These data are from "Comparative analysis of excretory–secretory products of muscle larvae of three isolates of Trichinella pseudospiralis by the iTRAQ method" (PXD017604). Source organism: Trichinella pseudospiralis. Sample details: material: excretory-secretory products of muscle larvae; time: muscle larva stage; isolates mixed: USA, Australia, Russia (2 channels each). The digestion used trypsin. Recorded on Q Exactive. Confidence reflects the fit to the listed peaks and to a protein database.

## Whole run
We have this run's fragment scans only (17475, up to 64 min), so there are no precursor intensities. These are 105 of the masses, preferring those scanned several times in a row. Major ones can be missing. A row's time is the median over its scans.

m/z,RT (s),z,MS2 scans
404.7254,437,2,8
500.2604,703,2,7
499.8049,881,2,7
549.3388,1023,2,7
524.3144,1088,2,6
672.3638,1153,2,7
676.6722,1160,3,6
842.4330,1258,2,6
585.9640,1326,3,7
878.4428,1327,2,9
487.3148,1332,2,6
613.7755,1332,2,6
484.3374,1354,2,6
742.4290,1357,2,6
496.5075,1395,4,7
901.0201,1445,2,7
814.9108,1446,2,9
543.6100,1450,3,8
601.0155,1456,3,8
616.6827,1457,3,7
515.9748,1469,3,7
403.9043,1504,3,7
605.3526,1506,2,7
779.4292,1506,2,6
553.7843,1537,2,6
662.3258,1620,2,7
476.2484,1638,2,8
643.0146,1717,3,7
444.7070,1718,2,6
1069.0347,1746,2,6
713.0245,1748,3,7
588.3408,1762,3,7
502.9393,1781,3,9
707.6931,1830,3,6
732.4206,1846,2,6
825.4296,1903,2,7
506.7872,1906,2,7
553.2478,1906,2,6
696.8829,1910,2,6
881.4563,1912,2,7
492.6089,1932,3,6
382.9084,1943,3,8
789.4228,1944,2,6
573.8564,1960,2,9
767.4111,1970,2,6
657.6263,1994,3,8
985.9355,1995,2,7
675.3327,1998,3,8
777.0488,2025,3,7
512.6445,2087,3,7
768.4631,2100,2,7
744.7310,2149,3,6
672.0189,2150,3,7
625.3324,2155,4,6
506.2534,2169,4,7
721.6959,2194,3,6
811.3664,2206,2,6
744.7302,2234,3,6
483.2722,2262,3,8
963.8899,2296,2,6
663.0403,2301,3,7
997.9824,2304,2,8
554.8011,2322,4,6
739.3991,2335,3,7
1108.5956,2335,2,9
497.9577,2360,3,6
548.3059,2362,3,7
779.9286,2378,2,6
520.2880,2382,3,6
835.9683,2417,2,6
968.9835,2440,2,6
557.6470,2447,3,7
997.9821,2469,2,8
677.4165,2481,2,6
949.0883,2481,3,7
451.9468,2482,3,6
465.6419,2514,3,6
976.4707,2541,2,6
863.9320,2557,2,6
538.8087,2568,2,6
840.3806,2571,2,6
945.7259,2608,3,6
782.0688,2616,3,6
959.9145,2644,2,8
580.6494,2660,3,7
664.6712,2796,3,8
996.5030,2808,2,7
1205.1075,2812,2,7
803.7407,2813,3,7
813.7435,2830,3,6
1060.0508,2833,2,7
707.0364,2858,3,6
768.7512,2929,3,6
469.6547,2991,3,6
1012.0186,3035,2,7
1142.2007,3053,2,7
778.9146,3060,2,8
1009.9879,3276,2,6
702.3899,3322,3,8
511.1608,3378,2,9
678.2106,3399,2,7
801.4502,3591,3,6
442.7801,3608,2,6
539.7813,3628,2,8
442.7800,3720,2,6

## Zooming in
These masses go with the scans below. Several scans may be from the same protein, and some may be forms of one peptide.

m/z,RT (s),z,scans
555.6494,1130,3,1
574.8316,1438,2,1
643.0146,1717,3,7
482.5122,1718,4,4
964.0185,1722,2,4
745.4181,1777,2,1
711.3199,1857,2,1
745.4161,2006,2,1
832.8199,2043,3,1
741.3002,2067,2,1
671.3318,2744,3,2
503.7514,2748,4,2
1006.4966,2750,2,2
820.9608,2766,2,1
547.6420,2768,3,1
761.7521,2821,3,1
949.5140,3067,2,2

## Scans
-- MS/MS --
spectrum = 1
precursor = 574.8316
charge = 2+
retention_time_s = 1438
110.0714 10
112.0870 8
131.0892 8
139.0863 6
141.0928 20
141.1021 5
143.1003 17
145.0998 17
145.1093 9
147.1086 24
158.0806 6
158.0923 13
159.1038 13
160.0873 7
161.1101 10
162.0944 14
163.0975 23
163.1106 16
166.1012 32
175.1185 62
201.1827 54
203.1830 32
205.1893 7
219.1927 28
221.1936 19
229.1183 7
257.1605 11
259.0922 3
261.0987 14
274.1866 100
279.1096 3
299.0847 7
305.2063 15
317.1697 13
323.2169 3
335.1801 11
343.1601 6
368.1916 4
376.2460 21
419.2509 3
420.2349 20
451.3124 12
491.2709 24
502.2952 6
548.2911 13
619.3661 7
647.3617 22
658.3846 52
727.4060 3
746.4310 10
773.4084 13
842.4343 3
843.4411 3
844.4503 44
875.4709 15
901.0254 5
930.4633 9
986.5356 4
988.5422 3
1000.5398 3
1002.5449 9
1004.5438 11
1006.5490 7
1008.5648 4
Fragment ions: 274.1866: y2 | 175.1185: y1 | 658.3846: y6 | 491.2709: b2 | 647.3617: b4 | 376.2460: b1 | 875.4709: b6 | 158.0923: y1-NH3 | 548.2911: b3 | 773.4084: y7 | 257.1605: y2-NH3 | 746.4310: b5 | 112.0870: immonium R-NH3 | 619.3661: a4 | 502.2952: y4
Top hit: (+304.21)-ADGVVEVR
ID confidence: 99%
Close rivals: none close

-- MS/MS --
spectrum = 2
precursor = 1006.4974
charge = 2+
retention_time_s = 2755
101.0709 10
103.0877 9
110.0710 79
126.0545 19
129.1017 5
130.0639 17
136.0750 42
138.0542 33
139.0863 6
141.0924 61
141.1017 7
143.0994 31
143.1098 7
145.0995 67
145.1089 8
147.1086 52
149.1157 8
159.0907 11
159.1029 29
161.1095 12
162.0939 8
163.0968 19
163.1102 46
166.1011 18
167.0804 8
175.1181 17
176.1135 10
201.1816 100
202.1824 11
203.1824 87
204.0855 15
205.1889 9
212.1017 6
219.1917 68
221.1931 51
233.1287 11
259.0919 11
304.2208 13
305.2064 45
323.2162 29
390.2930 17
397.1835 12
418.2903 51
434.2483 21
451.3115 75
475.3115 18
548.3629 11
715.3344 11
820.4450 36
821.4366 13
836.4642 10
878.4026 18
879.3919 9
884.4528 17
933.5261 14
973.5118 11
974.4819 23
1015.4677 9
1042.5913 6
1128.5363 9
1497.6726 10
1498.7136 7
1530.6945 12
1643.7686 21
Fragment ions: 110.0710: immonium H | 451.3115: y1 | 418.2903: b1 | 136.0750: immonium Y | 820.4450: b5-CH4SO | 475.3115: b2 | 878.4026: y4 | 390.2930: a1 | 884.4528: b5 | 933.5261: b6-CH4SO | 1530.6945: y10-CH4SO | 715.3344: y3 | 1497.6726: b10-CH4SO | 1128.5363: y6 | 1015.4677: y5
Top hit: (+304.21)-LGM(+15.99)FDLHYC(+45.99)DK(+304.21)
ID confidence: 99%
Close rivals: none close

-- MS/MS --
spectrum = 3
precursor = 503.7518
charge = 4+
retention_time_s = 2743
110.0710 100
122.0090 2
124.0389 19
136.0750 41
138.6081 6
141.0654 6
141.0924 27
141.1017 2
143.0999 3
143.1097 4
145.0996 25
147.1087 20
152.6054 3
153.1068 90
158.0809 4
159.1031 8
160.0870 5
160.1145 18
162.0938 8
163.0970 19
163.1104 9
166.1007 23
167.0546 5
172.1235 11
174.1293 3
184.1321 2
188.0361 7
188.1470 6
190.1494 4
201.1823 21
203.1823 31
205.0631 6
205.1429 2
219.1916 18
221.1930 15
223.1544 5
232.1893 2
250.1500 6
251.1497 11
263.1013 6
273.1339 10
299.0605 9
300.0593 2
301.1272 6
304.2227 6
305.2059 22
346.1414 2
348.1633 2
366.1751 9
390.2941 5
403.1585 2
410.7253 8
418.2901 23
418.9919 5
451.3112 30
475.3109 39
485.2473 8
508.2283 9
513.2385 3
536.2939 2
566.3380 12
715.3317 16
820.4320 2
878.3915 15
The same neutral mass as scan 2, in a different charge state and at about the same time. Shared peaks include scan 2's b1, b2, y1, y3 and y4.
Fragment ions: 110.0710: immonium H | 136.0750: immonium Y | 475.3109: b2 | 451.3112: y1 | 418.2901: b1 | 305.2059: tag ion | 715.3317: y3 | 878.3915: y4 | 566.3380: y2 | 508.2283: y5²⁺ | 390.2941: a1 | 513.2385: internal FDLH
Top hit: (+304.21)-LGM(+15.99)FDLHYC(+45.99)DK(+304.21)
ID confidence: 99%
Close rivals: none close

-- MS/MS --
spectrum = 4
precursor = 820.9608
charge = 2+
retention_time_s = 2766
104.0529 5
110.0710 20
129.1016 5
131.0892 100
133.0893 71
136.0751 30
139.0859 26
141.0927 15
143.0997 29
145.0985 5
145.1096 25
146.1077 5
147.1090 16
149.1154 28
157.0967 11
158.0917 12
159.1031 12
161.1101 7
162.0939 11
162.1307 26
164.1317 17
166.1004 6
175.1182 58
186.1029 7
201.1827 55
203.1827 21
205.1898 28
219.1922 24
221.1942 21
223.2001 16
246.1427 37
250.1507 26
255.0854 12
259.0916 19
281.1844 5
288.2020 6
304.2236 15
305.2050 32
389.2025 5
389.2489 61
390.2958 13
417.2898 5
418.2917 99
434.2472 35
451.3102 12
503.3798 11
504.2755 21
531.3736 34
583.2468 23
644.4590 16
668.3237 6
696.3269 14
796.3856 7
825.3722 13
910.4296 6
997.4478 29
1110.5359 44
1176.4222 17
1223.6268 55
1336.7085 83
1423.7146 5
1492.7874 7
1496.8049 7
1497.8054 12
Fragment ions: 418.2917: b1 | 1336.7085: b9-NH3 | 389.2489: y3 | 175.1182: y1 | 1223.6268: y10 | 1110.5359: y9 | 531.3736: b2 | 136.0751: immonium Y | 997.4478: y8 | 504.2755: y4 | 644.4590: b3 | 390.2958: a1 | 158.0917: y1-NH3 | 503.3798: a2 | 796.3856: y6 | 910.4296: y7 | 288.2020: y2
Top hit: (+304.21)-LILSNYEDTLR
ID confidence: 99%
Close rivals: none close

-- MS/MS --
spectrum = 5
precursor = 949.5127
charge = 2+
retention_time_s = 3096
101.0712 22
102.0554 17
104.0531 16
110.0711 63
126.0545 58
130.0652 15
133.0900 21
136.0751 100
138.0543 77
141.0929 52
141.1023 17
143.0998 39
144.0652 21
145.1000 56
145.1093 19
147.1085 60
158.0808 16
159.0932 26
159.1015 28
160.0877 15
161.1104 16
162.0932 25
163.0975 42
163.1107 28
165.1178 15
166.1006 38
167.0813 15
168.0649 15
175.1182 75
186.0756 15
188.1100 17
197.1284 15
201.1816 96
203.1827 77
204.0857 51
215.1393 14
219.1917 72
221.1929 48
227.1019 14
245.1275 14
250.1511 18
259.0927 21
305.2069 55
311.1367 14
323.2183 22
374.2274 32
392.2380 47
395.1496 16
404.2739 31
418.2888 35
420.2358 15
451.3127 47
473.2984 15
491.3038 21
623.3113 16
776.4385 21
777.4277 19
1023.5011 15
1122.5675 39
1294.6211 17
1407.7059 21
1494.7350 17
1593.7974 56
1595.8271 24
Fragment ions: 175.1182: y1 | 392.2380: b1 | 1122.5675: y10 | 776.4385: b5 | 1407.7059: y13 | 491.3038: b2 | 1294.6211: y12 | 102.0554: immonium E | 623.3113: y5 | 1023.5011: y9 | 473.2984: b2-H2O
Top hit: (+304.21)-SVLGDVGITEVFSDR
ID confidence: 90%
Close rivals: none close

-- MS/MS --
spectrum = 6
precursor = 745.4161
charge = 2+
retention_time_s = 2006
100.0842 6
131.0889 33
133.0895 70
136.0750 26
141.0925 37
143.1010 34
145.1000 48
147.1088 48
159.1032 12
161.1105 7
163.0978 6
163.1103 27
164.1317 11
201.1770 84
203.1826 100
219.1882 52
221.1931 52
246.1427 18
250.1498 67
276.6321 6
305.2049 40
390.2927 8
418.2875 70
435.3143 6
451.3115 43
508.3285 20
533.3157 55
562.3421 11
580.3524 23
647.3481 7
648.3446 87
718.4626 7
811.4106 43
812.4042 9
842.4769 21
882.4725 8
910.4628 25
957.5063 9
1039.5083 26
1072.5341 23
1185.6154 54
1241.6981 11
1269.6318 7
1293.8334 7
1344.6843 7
Fragment ions: 648.3446: b3 | 418.2875: b1 | 533.3157: b2 | 811.4106: b4 | 451.3115: y1 | 136.0750: immonium Y | 1039.5083: b6 | 910.4628: b5 | 1072.5341: y6 | 580.3524: y2 | 842.4769: y4 | 562.3421: y2-H2O | 957.5063: y5 | 882.4725: a5 | 390.2927: a1
Top hit: (+304.21)-IN(+0.98)DYVEK(+304.21)
ID confidence: 99%
Close rivals: none close

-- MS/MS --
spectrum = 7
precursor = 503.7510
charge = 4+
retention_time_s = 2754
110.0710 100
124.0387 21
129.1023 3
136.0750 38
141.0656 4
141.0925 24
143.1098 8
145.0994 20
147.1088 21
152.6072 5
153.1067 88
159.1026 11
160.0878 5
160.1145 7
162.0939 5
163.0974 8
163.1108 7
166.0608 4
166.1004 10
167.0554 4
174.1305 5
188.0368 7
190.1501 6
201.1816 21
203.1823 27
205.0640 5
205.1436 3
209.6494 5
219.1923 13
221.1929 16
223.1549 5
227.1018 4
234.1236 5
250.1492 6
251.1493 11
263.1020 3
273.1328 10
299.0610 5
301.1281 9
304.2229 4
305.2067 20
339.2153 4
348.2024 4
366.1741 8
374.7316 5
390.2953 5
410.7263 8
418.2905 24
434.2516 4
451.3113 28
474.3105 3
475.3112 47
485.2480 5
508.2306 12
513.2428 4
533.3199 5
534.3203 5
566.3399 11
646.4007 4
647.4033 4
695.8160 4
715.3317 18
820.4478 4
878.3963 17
The same precursor as scan 3 and at about the same time. Recurring here: that scan's b1, b2, y1, y2, y3, y4 and y5²⁺.
Fragment ions: 110.0710: immonium H | 475.3112: b2 | 136.0750: immonium Y | 451.3113: y1 | 418.2905: b1 | 305.2067: tag ion | 715.3317: y3 | 878.3963: y4 | 508.2306: y5²⁺ | 566.3399: y2 | 366.1741: internal DLH | 390.2953: a1 | 695.8160: y8²⁺
Top hit: (+304.21)-LGM(+15.99)FDLHYC(+45.99)DK(+304.21)
ID confidence: 99%
Close rivals: none close

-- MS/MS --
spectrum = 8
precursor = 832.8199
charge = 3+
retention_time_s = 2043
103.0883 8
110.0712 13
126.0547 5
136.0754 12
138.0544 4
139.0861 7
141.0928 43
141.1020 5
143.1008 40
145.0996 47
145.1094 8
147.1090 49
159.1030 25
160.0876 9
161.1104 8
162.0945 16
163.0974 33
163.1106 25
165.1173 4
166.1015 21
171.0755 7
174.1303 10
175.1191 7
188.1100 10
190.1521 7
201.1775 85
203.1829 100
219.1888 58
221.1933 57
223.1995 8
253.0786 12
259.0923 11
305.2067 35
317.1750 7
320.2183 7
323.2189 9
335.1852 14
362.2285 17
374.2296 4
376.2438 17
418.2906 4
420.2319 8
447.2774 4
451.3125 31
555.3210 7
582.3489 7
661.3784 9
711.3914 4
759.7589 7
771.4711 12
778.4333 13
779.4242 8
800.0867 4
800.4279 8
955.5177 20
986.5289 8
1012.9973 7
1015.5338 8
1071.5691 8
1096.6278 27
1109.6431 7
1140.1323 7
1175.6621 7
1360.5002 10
Fragment ions: 305.2067: tag ion | 451.3125: y1 | 955.5177: y5 | 362.2285: b1 | 771.4711: b5²⁺ | 555.3210: b4²⁺ | 582.3489: y2 | 1109.6431: b4 | 711.3914: y3
Top hit: (+304.21)-GK(+304.21)WEK(+304.21)PFEMK(+304.21)
ID confidence: 90%
Close rivals: none close

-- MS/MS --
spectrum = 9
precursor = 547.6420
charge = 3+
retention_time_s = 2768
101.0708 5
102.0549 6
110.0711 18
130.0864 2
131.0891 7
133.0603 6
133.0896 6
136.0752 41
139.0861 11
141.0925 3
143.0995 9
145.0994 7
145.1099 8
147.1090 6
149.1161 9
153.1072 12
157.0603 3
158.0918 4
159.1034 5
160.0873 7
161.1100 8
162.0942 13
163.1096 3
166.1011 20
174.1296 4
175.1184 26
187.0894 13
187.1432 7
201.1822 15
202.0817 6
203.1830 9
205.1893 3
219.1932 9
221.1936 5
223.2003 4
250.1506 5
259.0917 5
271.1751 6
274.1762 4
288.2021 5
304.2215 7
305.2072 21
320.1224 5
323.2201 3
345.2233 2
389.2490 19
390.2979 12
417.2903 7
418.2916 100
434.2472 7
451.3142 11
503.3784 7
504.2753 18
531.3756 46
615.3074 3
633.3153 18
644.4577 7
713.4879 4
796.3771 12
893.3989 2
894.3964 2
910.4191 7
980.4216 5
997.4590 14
The same neutral mass as scan 4, at another charge and at about the same time. Shared peaks include scan 4's b3, y1, y2, y3, y4, y6, y7 and y8.
Fragment ions: 418.2916: b1 | 531.3756: b2 | 136.0752: immonium Y | 175.1184: y1 | 389.2490: y3 | 633.3153: y5 | 504.2753: y4 | 997.4590: y8 | 390.2979: a1 | 796.3771: y6 | 644.4577: b3 | 503.3784: a2 | 910.4191: y7 | 271.1751: y2-NH3 | 202.0817: internal SN | 102.0549: immonium E | 980.4216: y8-NH3 | 288.2021: y2 | 158.0918: y1-NH3 | 713.4879: b4-H2O | 615.3074: y5-H2O | 894.3964: y7-NH3 isotope | 893.3989: y7-NH3
Top hit: (+304.21)-LILSNYEDTLR
ID confidence: 99%
Close rivals: none close

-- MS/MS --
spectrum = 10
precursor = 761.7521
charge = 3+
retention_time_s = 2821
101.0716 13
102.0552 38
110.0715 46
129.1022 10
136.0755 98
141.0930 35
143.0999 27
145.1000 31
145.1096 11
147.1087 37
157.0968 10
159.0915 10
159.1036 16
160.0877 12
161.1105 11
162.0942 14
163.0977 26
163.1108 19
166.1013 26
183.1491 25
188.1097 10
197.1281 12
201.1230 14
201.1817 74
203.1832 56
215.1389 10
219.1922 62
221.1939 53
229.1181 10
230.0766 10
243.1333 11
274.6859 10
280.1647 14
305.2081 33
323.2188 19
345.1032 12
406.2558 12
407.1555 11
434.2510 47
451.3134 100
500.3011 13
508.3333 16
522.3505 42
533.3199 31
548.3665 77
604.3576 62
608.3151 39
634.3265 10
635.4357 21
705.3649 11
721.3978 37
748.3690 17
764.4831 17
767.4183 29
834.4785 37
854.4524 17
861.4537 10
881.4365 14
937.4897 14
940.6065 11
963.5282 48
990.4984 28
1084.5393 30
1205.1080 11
Fragment ions: 451.3134: y1 | 963.5282: b6 | 522.3505: y2 | 608.3151: b3 | 102.0552: immonium E | 834.4785: b5 | 721.3978: b4 | 305.2081: tag ion | 635.4357: y3 | 764.4831: y4 | 406.2558: b1 | 345.1032: internal NDD
Top hit: (+304.21)-TSDILELNDDVELAK(+304.21)
ID confidence: 99%
Close rivals: none close

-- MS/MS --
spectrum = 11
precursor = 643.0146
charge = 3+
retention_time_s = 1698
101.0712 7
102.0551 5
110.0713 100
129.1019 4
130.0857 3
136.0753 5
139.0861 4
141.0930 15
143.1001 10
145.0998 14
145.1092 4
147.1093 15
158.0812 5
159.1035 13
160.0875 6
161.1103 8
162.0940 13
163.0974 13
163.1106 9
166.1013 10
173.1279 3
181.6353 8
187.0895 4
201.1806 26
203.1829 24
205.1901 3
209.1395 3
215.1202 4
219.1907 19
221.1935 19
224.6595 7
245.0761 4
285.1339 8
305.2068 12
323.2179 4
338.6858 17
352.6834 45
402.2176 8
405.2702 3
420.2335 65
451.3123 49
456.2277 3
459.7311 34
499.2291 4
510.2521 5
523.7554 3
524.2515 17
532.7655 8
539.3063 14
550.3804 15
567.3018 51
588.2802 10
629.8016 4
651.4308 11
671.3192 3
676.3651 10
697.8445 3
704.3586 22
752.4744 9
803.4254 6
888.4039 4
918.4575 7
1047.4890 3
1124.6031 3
Fragment ions: 110.0713: immonium H | 420.2335: b1 | 567.3018: b2 | 451.3123: y1 | 352.6834: b3²⁺ | 459.7311: b5²⁺ | 704.3586: b3 | 524.2515: b6²⁺ | 550.3804: y2 | 539.3063: a2 | 305.2068: tag ion | 651.4308: y3 | 676.3651: a3 | 588.2802: b7²⁺ | 752.4744: y4 | 285.1339: internal FH | 402.2176: b4²⁺ | 101.0712: immonium Q | 918.4575: b5 | 803.4254: b4 | 102.0551: immonium E | 629.8016: b8-H2O²⁺ | 245.0761: internal DE | 1124.6031: y7 | 1047.4890: b6
Top hit: (+304.21)-DFHVDEQTTVK(+304.21)
ID confidence: 99%
Close rivals: none close

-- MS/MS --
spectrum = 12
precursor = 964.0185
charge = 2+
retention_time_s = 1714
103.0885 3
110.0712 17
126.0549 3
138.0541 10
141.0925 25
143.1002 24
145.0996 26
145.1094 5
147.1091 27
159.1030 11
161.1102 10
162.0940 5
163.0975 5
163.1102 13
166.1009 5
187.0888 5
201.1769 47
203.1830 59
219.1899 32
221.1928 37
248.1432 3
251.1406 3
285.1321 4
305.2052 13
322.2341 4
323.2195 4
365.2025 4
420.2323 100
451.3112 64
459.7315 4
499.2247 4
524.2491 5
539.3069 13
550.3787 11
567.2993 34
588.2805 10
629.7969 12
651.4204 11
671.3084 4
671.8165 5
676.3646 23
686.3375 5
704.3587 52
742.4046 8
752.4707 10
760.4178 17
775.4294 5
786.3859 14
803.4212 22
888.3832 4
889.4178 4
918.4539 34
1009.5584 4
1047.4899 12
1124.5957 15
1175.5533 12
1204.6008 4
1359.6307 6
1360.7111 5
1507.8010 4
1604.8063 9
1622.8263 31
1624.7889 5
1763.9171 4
Same neutral mass as scan 11, in a different charge state and at about the same time. The peaks in common include that scan's b6, b6²⁺, b7²⁺, y1, y2, y3, y4 and y7.
Fragment ions: 420.2323: b1 | 451.3112: y1 | 704.3587: b3 | 918.4539: b5 | 567.2993: b2 | 676.3646: a3 | 803.4212: b4 | 110.0712: immonium H | 1124.5957: y7 | 539.3069: a2 | 1175.5533: b7 | 629.7969: b8-H2O²⁺ | 1047.4899: b6 | 550.3787: y2 | 651.4204: y3 | 588.2805: b7²⁺ | 752.4707: y4 | 1359.6307: b9-H2O | 775.4294: a4 | 524.2491: b6²⁺ | 1360.7111: y9 | 686.3375: b3-H2O | 499.2247: internal FHVD | 1507.8010: y10 | 285.1321: internal FH | 459.7315: b5²⁺ | 1009.5584: y6
Top hit: (+304.21)-DFHVDEQTTVK(+304.21)
ID confidence: 99%
Close rivals: none close

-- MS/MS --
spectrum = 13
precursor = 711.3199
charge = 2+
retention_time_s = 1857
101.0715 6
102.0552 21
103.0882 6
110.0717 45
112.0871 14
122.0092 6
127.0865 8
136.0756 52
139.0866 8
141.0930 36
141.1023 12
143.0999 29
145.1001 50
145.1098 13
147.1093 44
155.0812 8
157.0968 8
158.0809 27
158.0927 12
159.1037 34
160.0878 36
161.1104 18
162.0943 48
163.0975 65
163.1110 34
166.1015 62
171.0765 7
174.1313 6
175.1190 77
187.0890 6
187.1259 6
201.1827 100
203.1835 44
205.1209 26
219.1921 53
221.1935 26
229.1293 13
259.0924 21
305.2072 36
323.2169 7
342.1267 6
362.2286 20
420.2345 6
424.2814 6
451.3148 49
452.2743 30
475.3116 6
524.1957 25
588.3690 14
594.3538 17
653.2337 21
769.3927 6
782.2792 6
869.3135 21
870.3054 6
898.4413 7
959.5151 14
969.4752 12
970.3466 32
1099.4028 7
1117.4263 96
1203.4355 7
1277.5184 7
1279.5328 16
Fragment ions: 175.1190: y1 | 970.3466: y8 | 452.2743: b1 | 524.1957: y4 | 102.0552: immonium E | 869.3135: y7 | 653.2337: y5 | 112.0871: immonium R-NH3 | 158.0927: y1-NH3 | 969.4752: b6 | 898.4413: b5 | 782.2792: y6 | 424.2814: a1 | 769.3927: b4
Top hit: (+304.21)-FTSEEAC(+45.99)ER
ID confidence: 99%
Close rivals: none close

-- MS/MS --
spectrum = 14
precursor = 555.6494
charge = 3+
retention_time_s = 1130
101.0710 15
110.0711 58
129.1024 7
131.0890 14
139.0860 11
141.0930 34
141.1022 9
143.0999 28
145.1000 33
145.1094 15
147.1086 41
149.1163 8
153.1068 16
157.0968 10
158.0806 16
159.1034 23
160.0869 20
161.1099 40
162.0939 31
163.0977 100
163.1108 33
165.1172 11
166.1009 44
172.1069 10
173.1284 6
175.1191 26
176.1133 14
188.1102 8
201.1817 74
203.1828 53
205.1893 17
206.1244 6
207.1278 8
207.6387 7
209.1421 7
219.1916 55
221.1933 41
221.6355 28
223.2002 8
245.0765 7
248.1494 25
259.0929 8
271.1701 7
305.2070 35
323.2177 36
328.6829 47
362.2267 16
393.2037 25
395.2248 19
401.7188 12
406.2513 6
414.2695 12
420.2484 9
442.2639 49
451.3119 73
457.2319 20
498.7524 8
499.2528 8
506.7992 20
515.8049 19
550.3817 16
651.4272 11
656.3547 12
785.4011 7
Compared with scan 11, the neutral mass is about 262.10 Da lighter. Recurring here: scan 11's y1, y2 and y3. Moved by the same mass, divided by the ion's charge: that scan's b3 to 442.2639 (b1 here), b3²⁺ to 221.6355 (b1²⁺ here), b4²⁺ to 271.1701 (b2²⁺ here), b5 to 656.3547 (b3 here), b5²⁺ to 328.6829 (b3²⁺ here).
Fragment ions: 451.3119: y1 | 110.0711: immonium H | 442.2639: b1 | 328.6829: b3²⁺ | 305.2070: tag ion | 221.6355: b1²⁺ | 393.2037: b4²⁺ | 457.2319: b5²⁺ | 550.3817: y2 | 101.0710: immonium Q | 414.2695: a1 | 656.3547: b3 | 651.4272: y3 | 499.2528: b6-H2O²⁺ isotope | 498.7524: b6-H2O²⁺ | 785.4011: b4 | 271.1701: b2²⁺
Top hit: (+304.21)-HVDEQTTVK(+304.21)
ID confidence: 99%
Close rivals: none close

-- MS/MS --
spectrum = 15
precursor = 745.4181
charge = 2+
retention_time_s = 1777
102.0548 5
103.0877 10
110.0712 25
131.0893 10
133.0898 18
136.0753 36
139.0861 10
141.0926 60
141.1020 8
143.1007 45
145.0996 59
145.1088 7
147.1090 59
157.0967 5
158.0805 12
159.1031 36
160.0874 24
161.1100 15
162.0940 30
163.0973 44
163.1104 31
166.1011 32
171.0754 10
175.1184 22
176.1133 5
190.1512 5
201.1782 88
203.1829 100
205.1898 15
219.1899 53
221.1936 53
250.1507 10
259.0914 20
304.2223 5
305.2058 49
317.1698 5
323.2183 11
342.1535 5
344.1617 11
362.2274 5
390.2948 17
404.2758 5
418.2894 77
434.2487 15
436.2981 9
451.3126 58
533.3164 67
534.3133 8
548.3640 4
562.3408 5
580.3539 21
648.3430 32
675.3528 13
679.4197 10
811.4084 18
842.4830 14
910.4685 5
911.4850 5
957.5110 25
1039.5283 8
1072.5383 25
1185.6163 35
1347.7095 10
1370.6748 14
The same precursor as scan 6, but 4 min earlier. Recurring here: scan 6's b4, b5, b6, y1, y2, y4, y5 and y6.
Fragment ions: 418.2894: b1 | 533.3164: b2 | 451.3126: y1 | 136.0753: immonium Y | 648.3430: b3 | 1072.5383: y6 | 957.5110: y5 | 580.3539: y2 | 811.4084: b4 | 390.2948: a1 | 842.4830: y4 | 679.4197: y3 | 1039.5283: b6 | 102.0548: immonium E | 910.4685: b5 | 562.3408: y2-H2O
Top hit: (+304.21)-IN(+0.98)DYVEK(+304.21)
ID confidence: 99%
Close rivals: none close

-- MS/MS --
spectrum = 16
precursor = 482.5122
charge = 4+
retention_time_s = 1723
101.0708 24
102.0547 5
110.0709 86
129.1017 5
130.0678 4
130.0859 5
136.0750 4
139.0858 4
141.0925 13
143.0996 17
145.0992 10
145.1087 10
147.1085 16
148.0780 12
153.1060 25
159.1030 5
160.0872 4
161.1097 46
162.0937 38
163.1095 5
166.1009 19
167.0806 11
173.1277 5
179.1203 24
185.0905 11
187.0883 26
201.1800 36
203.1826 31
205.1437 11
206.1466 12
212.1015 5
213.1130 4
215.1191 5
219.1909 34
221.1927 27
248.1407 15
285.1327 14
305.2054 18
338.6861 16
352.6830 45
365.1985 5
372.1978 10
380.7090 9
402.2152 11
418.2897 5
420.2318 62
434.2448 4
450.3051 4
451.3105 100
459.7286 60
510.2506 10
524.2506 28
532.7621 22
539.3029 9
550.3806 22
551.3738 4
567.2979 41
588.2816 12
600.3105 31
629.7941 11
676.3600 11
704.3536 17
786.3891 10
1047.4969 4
Same neutral mass as scan 11, in a different charge state and at about the same time. The peaks in common include that scan's b3²⁺, b4²⁺, b5²⁺, b6, b6²⁺, b7²⁺, y1 and y2.
Fragment ions: 451.3105: y1 | 110.0709: immonium H | 420.2318: b1 | 459.7286: b5²⁺ | 352.6830: b3²⁺ | 567.2979: b2 | 524.2506: b6²⁺ | 101.0708: immonium Q | 550.3806: y2 | 704.3536: b3 | 285.1327: internal FH | 588.2816: b7²⁺ | 629.7941: b8-H2O²⁺ | 402.2152: b4²⁺ | 676.3600: a3 | 539.3029: a2 | 102.0547: immonium E | 1047.4969: b6
Top hit: (+304.21)-DFHVDEQTTVK(+304.21)
ID confidence: 99%
Close rivals: none close

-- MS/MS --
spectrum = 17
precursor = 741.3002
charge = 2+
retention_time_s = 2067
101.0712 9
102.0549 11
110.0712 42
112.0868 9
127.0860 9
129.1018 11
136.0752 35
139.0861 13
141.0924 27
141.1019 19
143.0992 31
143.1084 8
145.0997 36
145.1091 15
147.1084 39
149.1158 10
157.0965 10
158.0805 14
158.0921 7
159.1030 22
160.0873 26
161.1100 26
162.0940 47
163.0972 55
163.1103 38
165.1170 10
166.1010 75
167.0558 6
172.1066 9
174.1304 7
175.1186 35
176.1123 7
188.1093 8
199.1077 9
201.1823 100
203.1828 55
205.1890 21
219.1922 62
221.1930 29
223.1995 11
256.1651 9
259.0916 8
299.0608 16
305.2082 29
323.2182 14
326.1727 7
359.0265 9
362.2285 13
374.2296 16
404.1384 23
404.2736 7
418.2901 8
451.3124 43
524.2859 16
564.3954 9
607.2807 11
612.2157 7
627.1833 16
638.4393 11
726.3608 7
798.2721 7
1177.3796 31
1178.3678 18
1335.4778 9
Fragment ions: 136.0752: immonium Y | 175.1186: y1 | 404.1384: y3-NH3 | 627.1833: y5 | 362.2285: b1 | 102.0549: immonium E | 112.0868: immonium R-NH3 | 158.0921: y1-NH3 | 726.3608: b4
Top hit: (+304.21)-GSNYEGC(+45.99)PC(+45.99)R
ID confidence: 90%
Close rivals: none close

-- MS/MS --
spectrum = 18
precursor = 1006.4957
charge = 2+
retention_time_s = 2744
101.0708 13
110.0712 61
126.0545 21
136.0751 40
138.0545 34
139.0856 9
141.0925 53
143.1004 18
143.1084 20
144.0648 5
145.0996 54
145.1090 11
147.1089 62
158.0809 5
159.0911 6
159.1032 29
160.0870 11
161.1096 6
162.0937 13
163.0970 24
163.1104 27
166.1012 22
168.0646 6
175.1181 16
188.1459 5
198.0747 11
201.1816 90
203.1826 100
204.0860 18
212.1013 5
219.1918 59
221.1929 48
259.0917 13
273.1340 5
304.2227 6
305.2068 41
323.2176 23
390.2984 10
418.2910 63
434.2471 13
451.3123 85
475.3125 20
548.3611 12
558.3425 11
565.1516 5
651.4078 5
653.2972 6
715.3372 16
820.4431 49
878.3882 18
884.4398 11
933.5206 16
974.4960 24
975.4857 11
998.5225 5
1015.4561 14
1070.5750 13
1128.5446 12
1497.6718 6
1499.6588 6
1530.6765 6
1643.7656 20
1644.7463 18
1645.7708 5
Same neutral mass as scan 3, in a different charge state and at about the same time. Recurring here: scan 3's b1, b2, y1, y3 and y4.
Fragment ions: 451.3123: y1 | 418.2910: b1 | 110.0712: immonium H | 820.4431: b5-CH4SO | 305.2068: tag ion | 136.0751: immonium Y | 475.3125: b2 | 878.3882: y4 | 933.5206: b6-CH4SO | 715.3372: y3 | 1015.4561: y5 | 1070.5750: b7-CH4SO | 1128.5446: y6 | 884.4398: b5 | 390.2984: a1 | 1497.6718: b10-CH4SO | 1530.6765: y10-CH4SO
Top hit: (+304.21)-LGM(+15.99)FDLHYC(+45.99)DK(+304.21)
ID confidence: 99%
Close rivals: none close

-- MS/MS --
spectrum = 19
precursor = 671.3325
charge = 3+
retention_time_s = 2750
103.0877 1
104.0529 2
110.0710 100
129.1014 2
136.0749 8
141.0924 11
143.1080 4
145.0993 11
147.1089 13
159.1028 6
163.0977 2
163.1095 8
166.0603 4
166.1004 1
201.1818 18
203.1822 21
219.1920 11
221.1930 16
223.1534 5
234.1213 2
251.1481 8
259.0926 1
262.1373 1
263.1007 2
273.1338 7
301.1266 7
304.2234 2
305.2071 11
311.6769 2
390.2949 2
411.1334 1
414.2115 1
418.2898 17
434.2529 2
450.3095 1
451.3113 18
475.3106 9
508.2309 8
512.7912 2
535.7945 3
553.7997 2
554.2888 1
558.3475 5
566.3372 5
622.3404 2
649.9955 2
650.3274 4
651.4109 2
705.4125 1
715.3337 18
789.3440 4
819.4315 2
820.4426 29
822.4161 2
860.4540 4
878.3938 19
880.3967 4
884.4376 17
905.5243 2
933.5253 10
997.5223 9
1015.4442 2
Same neutral mass as scan 7, in a different charge state and at about the same time. Recurring here: that scan's b1, b2, y1, y2, y3, y4 and y5²⁺.
Fragment ions: 110.0710: immonium H | 820.4426: b5-CH4SO | 878.3938: y4 | 451.3113: y1 | 715.3337: y3 | 418.2898: b1 | 884.4376: b5 | 305.2071: tag ion | 933.5253: b6-CH4SO | 475.3106: b2 | 997.5223: b6 | 251.1481: internal LH | 136.0749: immonium Y | 508.2309: y5²⁺ | 301.1266: internal HY | 566.3372: y2 | 558.3475: b3-CH4SO | 223.1534: internal LH-CO | 650.3274: precursor-CH4SO³⁺ isotope | 622.3404: b3 | 649.9955: precursor-CH4SO³⁺ | 1015.4442: y5 | 390.2949: a1 | 104.0529: immonium M | 263.1007: internal FD | 705.4125: b4-CH4SO
Top hit: (+304.21)-LGM(+15.99)FDLHYC(+45.99)DK(+304.21)
ID confidence: 99%
Close rivals: none close

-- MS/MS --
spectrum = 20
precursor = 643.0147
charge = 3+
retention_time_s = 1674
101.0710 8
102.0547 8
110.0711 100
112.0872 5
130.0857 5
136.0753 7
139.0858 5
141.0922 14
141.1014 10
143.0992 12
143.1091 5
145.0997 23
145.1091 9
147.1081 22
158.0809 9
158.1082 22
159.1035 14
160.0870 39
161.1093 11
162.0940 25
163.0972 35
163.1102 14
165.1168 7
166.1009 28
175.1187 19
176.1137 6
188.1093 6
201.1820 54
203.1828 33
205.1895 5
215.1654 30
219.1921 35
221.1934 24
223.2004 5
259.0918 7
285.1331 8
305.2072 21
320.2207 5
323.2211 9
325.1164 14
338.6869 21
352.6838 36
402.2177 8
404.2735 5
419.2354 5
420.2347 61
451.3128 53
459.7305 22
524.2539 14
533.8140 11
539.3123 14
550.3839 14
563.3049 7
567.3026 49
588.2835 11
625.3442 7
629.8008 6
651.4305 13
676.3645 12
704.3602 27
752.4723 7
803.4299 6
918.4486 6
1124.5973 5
The same neutral mass as scan 12, in a different charge state. The peaks in common include scan 12's b5²⁺, b6²⁺, b7²⁺, y1, y2, y3, y4 and y7.
Fragment ions: 110.0711: immonium H | 420.2347: b1 | 451.3128: y1 | 567.3026: b2 | 352.6838: b3²⁺ | 704.3602: b3 | 459.7305: b5²⁺ | 305.2072: tag ion | 539.3123: a2 | 550.3839: y2 | 524.2539: b6²⁺ | 651.4305: y3 | 676.3645: a3 | 588.2835: b7²⁺ | 285.1331: internal FH | 101.0710: immonium Q | 102.0547: immonium E | 402.2177: b4²⁺ | 752.4723: y4 | 803.4299: b4 | 629.8008: b8-H2O²⁺ | 918.4486: b5 | 1124.5973: y7
Top hit: (+304.21)-DFHVDEQTTVK(+304.21)
ID confidence: 99%
Close rivals: none close

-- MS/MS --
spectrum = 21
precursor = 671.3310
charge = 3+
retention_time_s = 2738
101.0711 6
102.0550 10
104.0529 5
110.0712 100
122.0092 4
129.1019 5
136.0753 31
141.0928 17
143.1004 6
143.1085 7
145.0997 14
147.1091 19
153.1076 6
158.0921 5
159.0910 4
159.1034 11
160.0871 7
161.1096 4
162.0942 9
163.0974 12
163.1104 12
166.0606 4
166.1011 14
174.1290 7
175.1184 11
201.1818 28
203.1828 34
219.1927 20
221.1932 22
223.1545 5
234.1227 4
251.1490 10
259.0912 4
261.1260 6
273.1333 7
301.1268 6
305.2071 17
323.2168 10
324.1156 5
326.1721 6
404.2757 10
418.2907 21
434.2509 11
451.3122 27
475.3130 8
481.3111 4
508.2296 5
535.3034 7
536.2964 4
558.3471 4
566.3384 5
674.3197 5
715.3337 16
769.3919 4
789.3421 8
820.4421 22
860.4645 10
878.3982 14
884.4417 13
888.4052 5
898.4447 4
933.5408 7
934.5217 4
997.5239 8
Same neutral mass as scan 7, at another charge and at about the same time. Shared peaks include that scan's b1, b2, y1, y2, y3, y4 and y5²⁺.
Fragment ions: 110.0712: immonium H | 136.0753: immonium Y | 451.3122: y1 | 820.4421: b5-CH4SO | 418.2907: b1 | 305.2071: tag ion | 715.3337: y3 | 878.3982: y4 | 884.4417: b5 | 475.3130: b2 | 997.5239: b6 | 104.0529: immonium M | 566.3384: y2 | 508.2296: y5²⁺ | 558.3471: b3-CH4SO
Top hit: (+304.21)-LGM(+15.99)FDLHYC(+45.99)DK(+304.21)
ID confidence: 99%
Close rivals: none close

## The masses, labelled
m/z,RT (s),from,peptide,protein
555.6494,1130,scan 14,(+304.21)-HVDEQTTVK(+304.21),"SERPINA1 of Bos taurus, a contaminant"
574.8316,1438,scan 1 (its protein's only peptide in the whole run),(+304.21)-ADGVVEVR,F42A8.1 (rests on one peptide)
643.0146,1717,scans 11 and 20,(+304.21)-DFHVDEQTTVK(+304.21),"SERPINA1 of Bos taurus, a contaminant"
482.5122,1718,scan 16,(+304.21)-DFHVDEQTTVK(+304.21),"SERPINA1 of Bos taurus, a contaminant"
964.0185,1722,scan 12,(+304.21)-DFHVDEQTTVK(+304.21),"SERPINA1 of Bos taurus, a contaminant"
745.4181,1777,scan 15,(+304.21)-IN(+0.98)DYVEK(+304.21),"SERPINA1 of Bos taurus, a contaminant"
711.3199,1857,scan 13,(+304.21)-FTSEEAC(+45.99)ER,mig-6
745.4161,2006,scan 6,(+304.21)-IN(+0.98)DYVEK(+304.21),"SERPINA1 of Bos taurus, a contaminant"
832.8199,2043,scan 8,(+304.21)-GK(+304.21)WEK(+304.21)PFEMK(+304.21),"SERPINA1 of Bos taurus, a contaminant"
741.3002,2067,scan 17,(+304.21)-GSNYEGC(+45.99)PC(+45.99)R,mig-6
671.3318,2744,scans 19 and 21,(+304.21)-LGM(+15.99)FDLHYC(+45.99)DK(+304.21),"SERPINA1 of Bos taurus, a contaminant"
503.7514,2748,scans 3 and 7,(+304.21)-LGM(+15.99)FDLHYC(+45.99)DK(+304.21),"SERPINA1 of Bos taurus, a contaminant"
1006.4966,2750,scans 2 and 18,(+304.21)-LGM(+15.99)FDLHYC(+45.99)DK(+304.21),"SERPINA1 of Bos taurus, a contaminant"
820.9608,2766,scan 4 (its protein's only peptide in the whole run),(+304.21)-LILSNYEDTLR,Apple domain-containing protein (A0A0V1FH81) (rests on one peptide)
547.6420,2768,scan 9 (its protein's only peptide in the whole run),(+304.21)-LILSNYEDTLR,Apple domain-containing protein (A0A0V1FH81) (rests on one peptide)
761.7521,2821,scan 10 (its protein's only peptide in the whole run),(+304.21)-TSDILELNDDVELAK(+304.21),Uncharacterized protein (A0A0V0Y7K7) (rests on one peptide)
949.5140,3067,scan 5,(+304.21)-SVLGDVGITEVFSDR,"SERPINA1 of Bos taurus, a contaminant"

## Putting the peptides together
- Scans 2, 3, 5, 6, 7, 8, 11, 12, 14, 15, 16, 18, 19, 20 and 21: 6 peptides of Alpha-1-antiproteinase (SERPINA1, P34955, Bos taurus), a common contaminant. These scans cover residues 179-185, 214-223, 229-239, 246-256 and 323-337 of its 416 residues.
- Scans 13 and 17: 2 peptides of Papilin (mig-6, A0A0V1E6Y2). These scans cover residues 1089-1098 and 1773-1781 of its 2150 residues.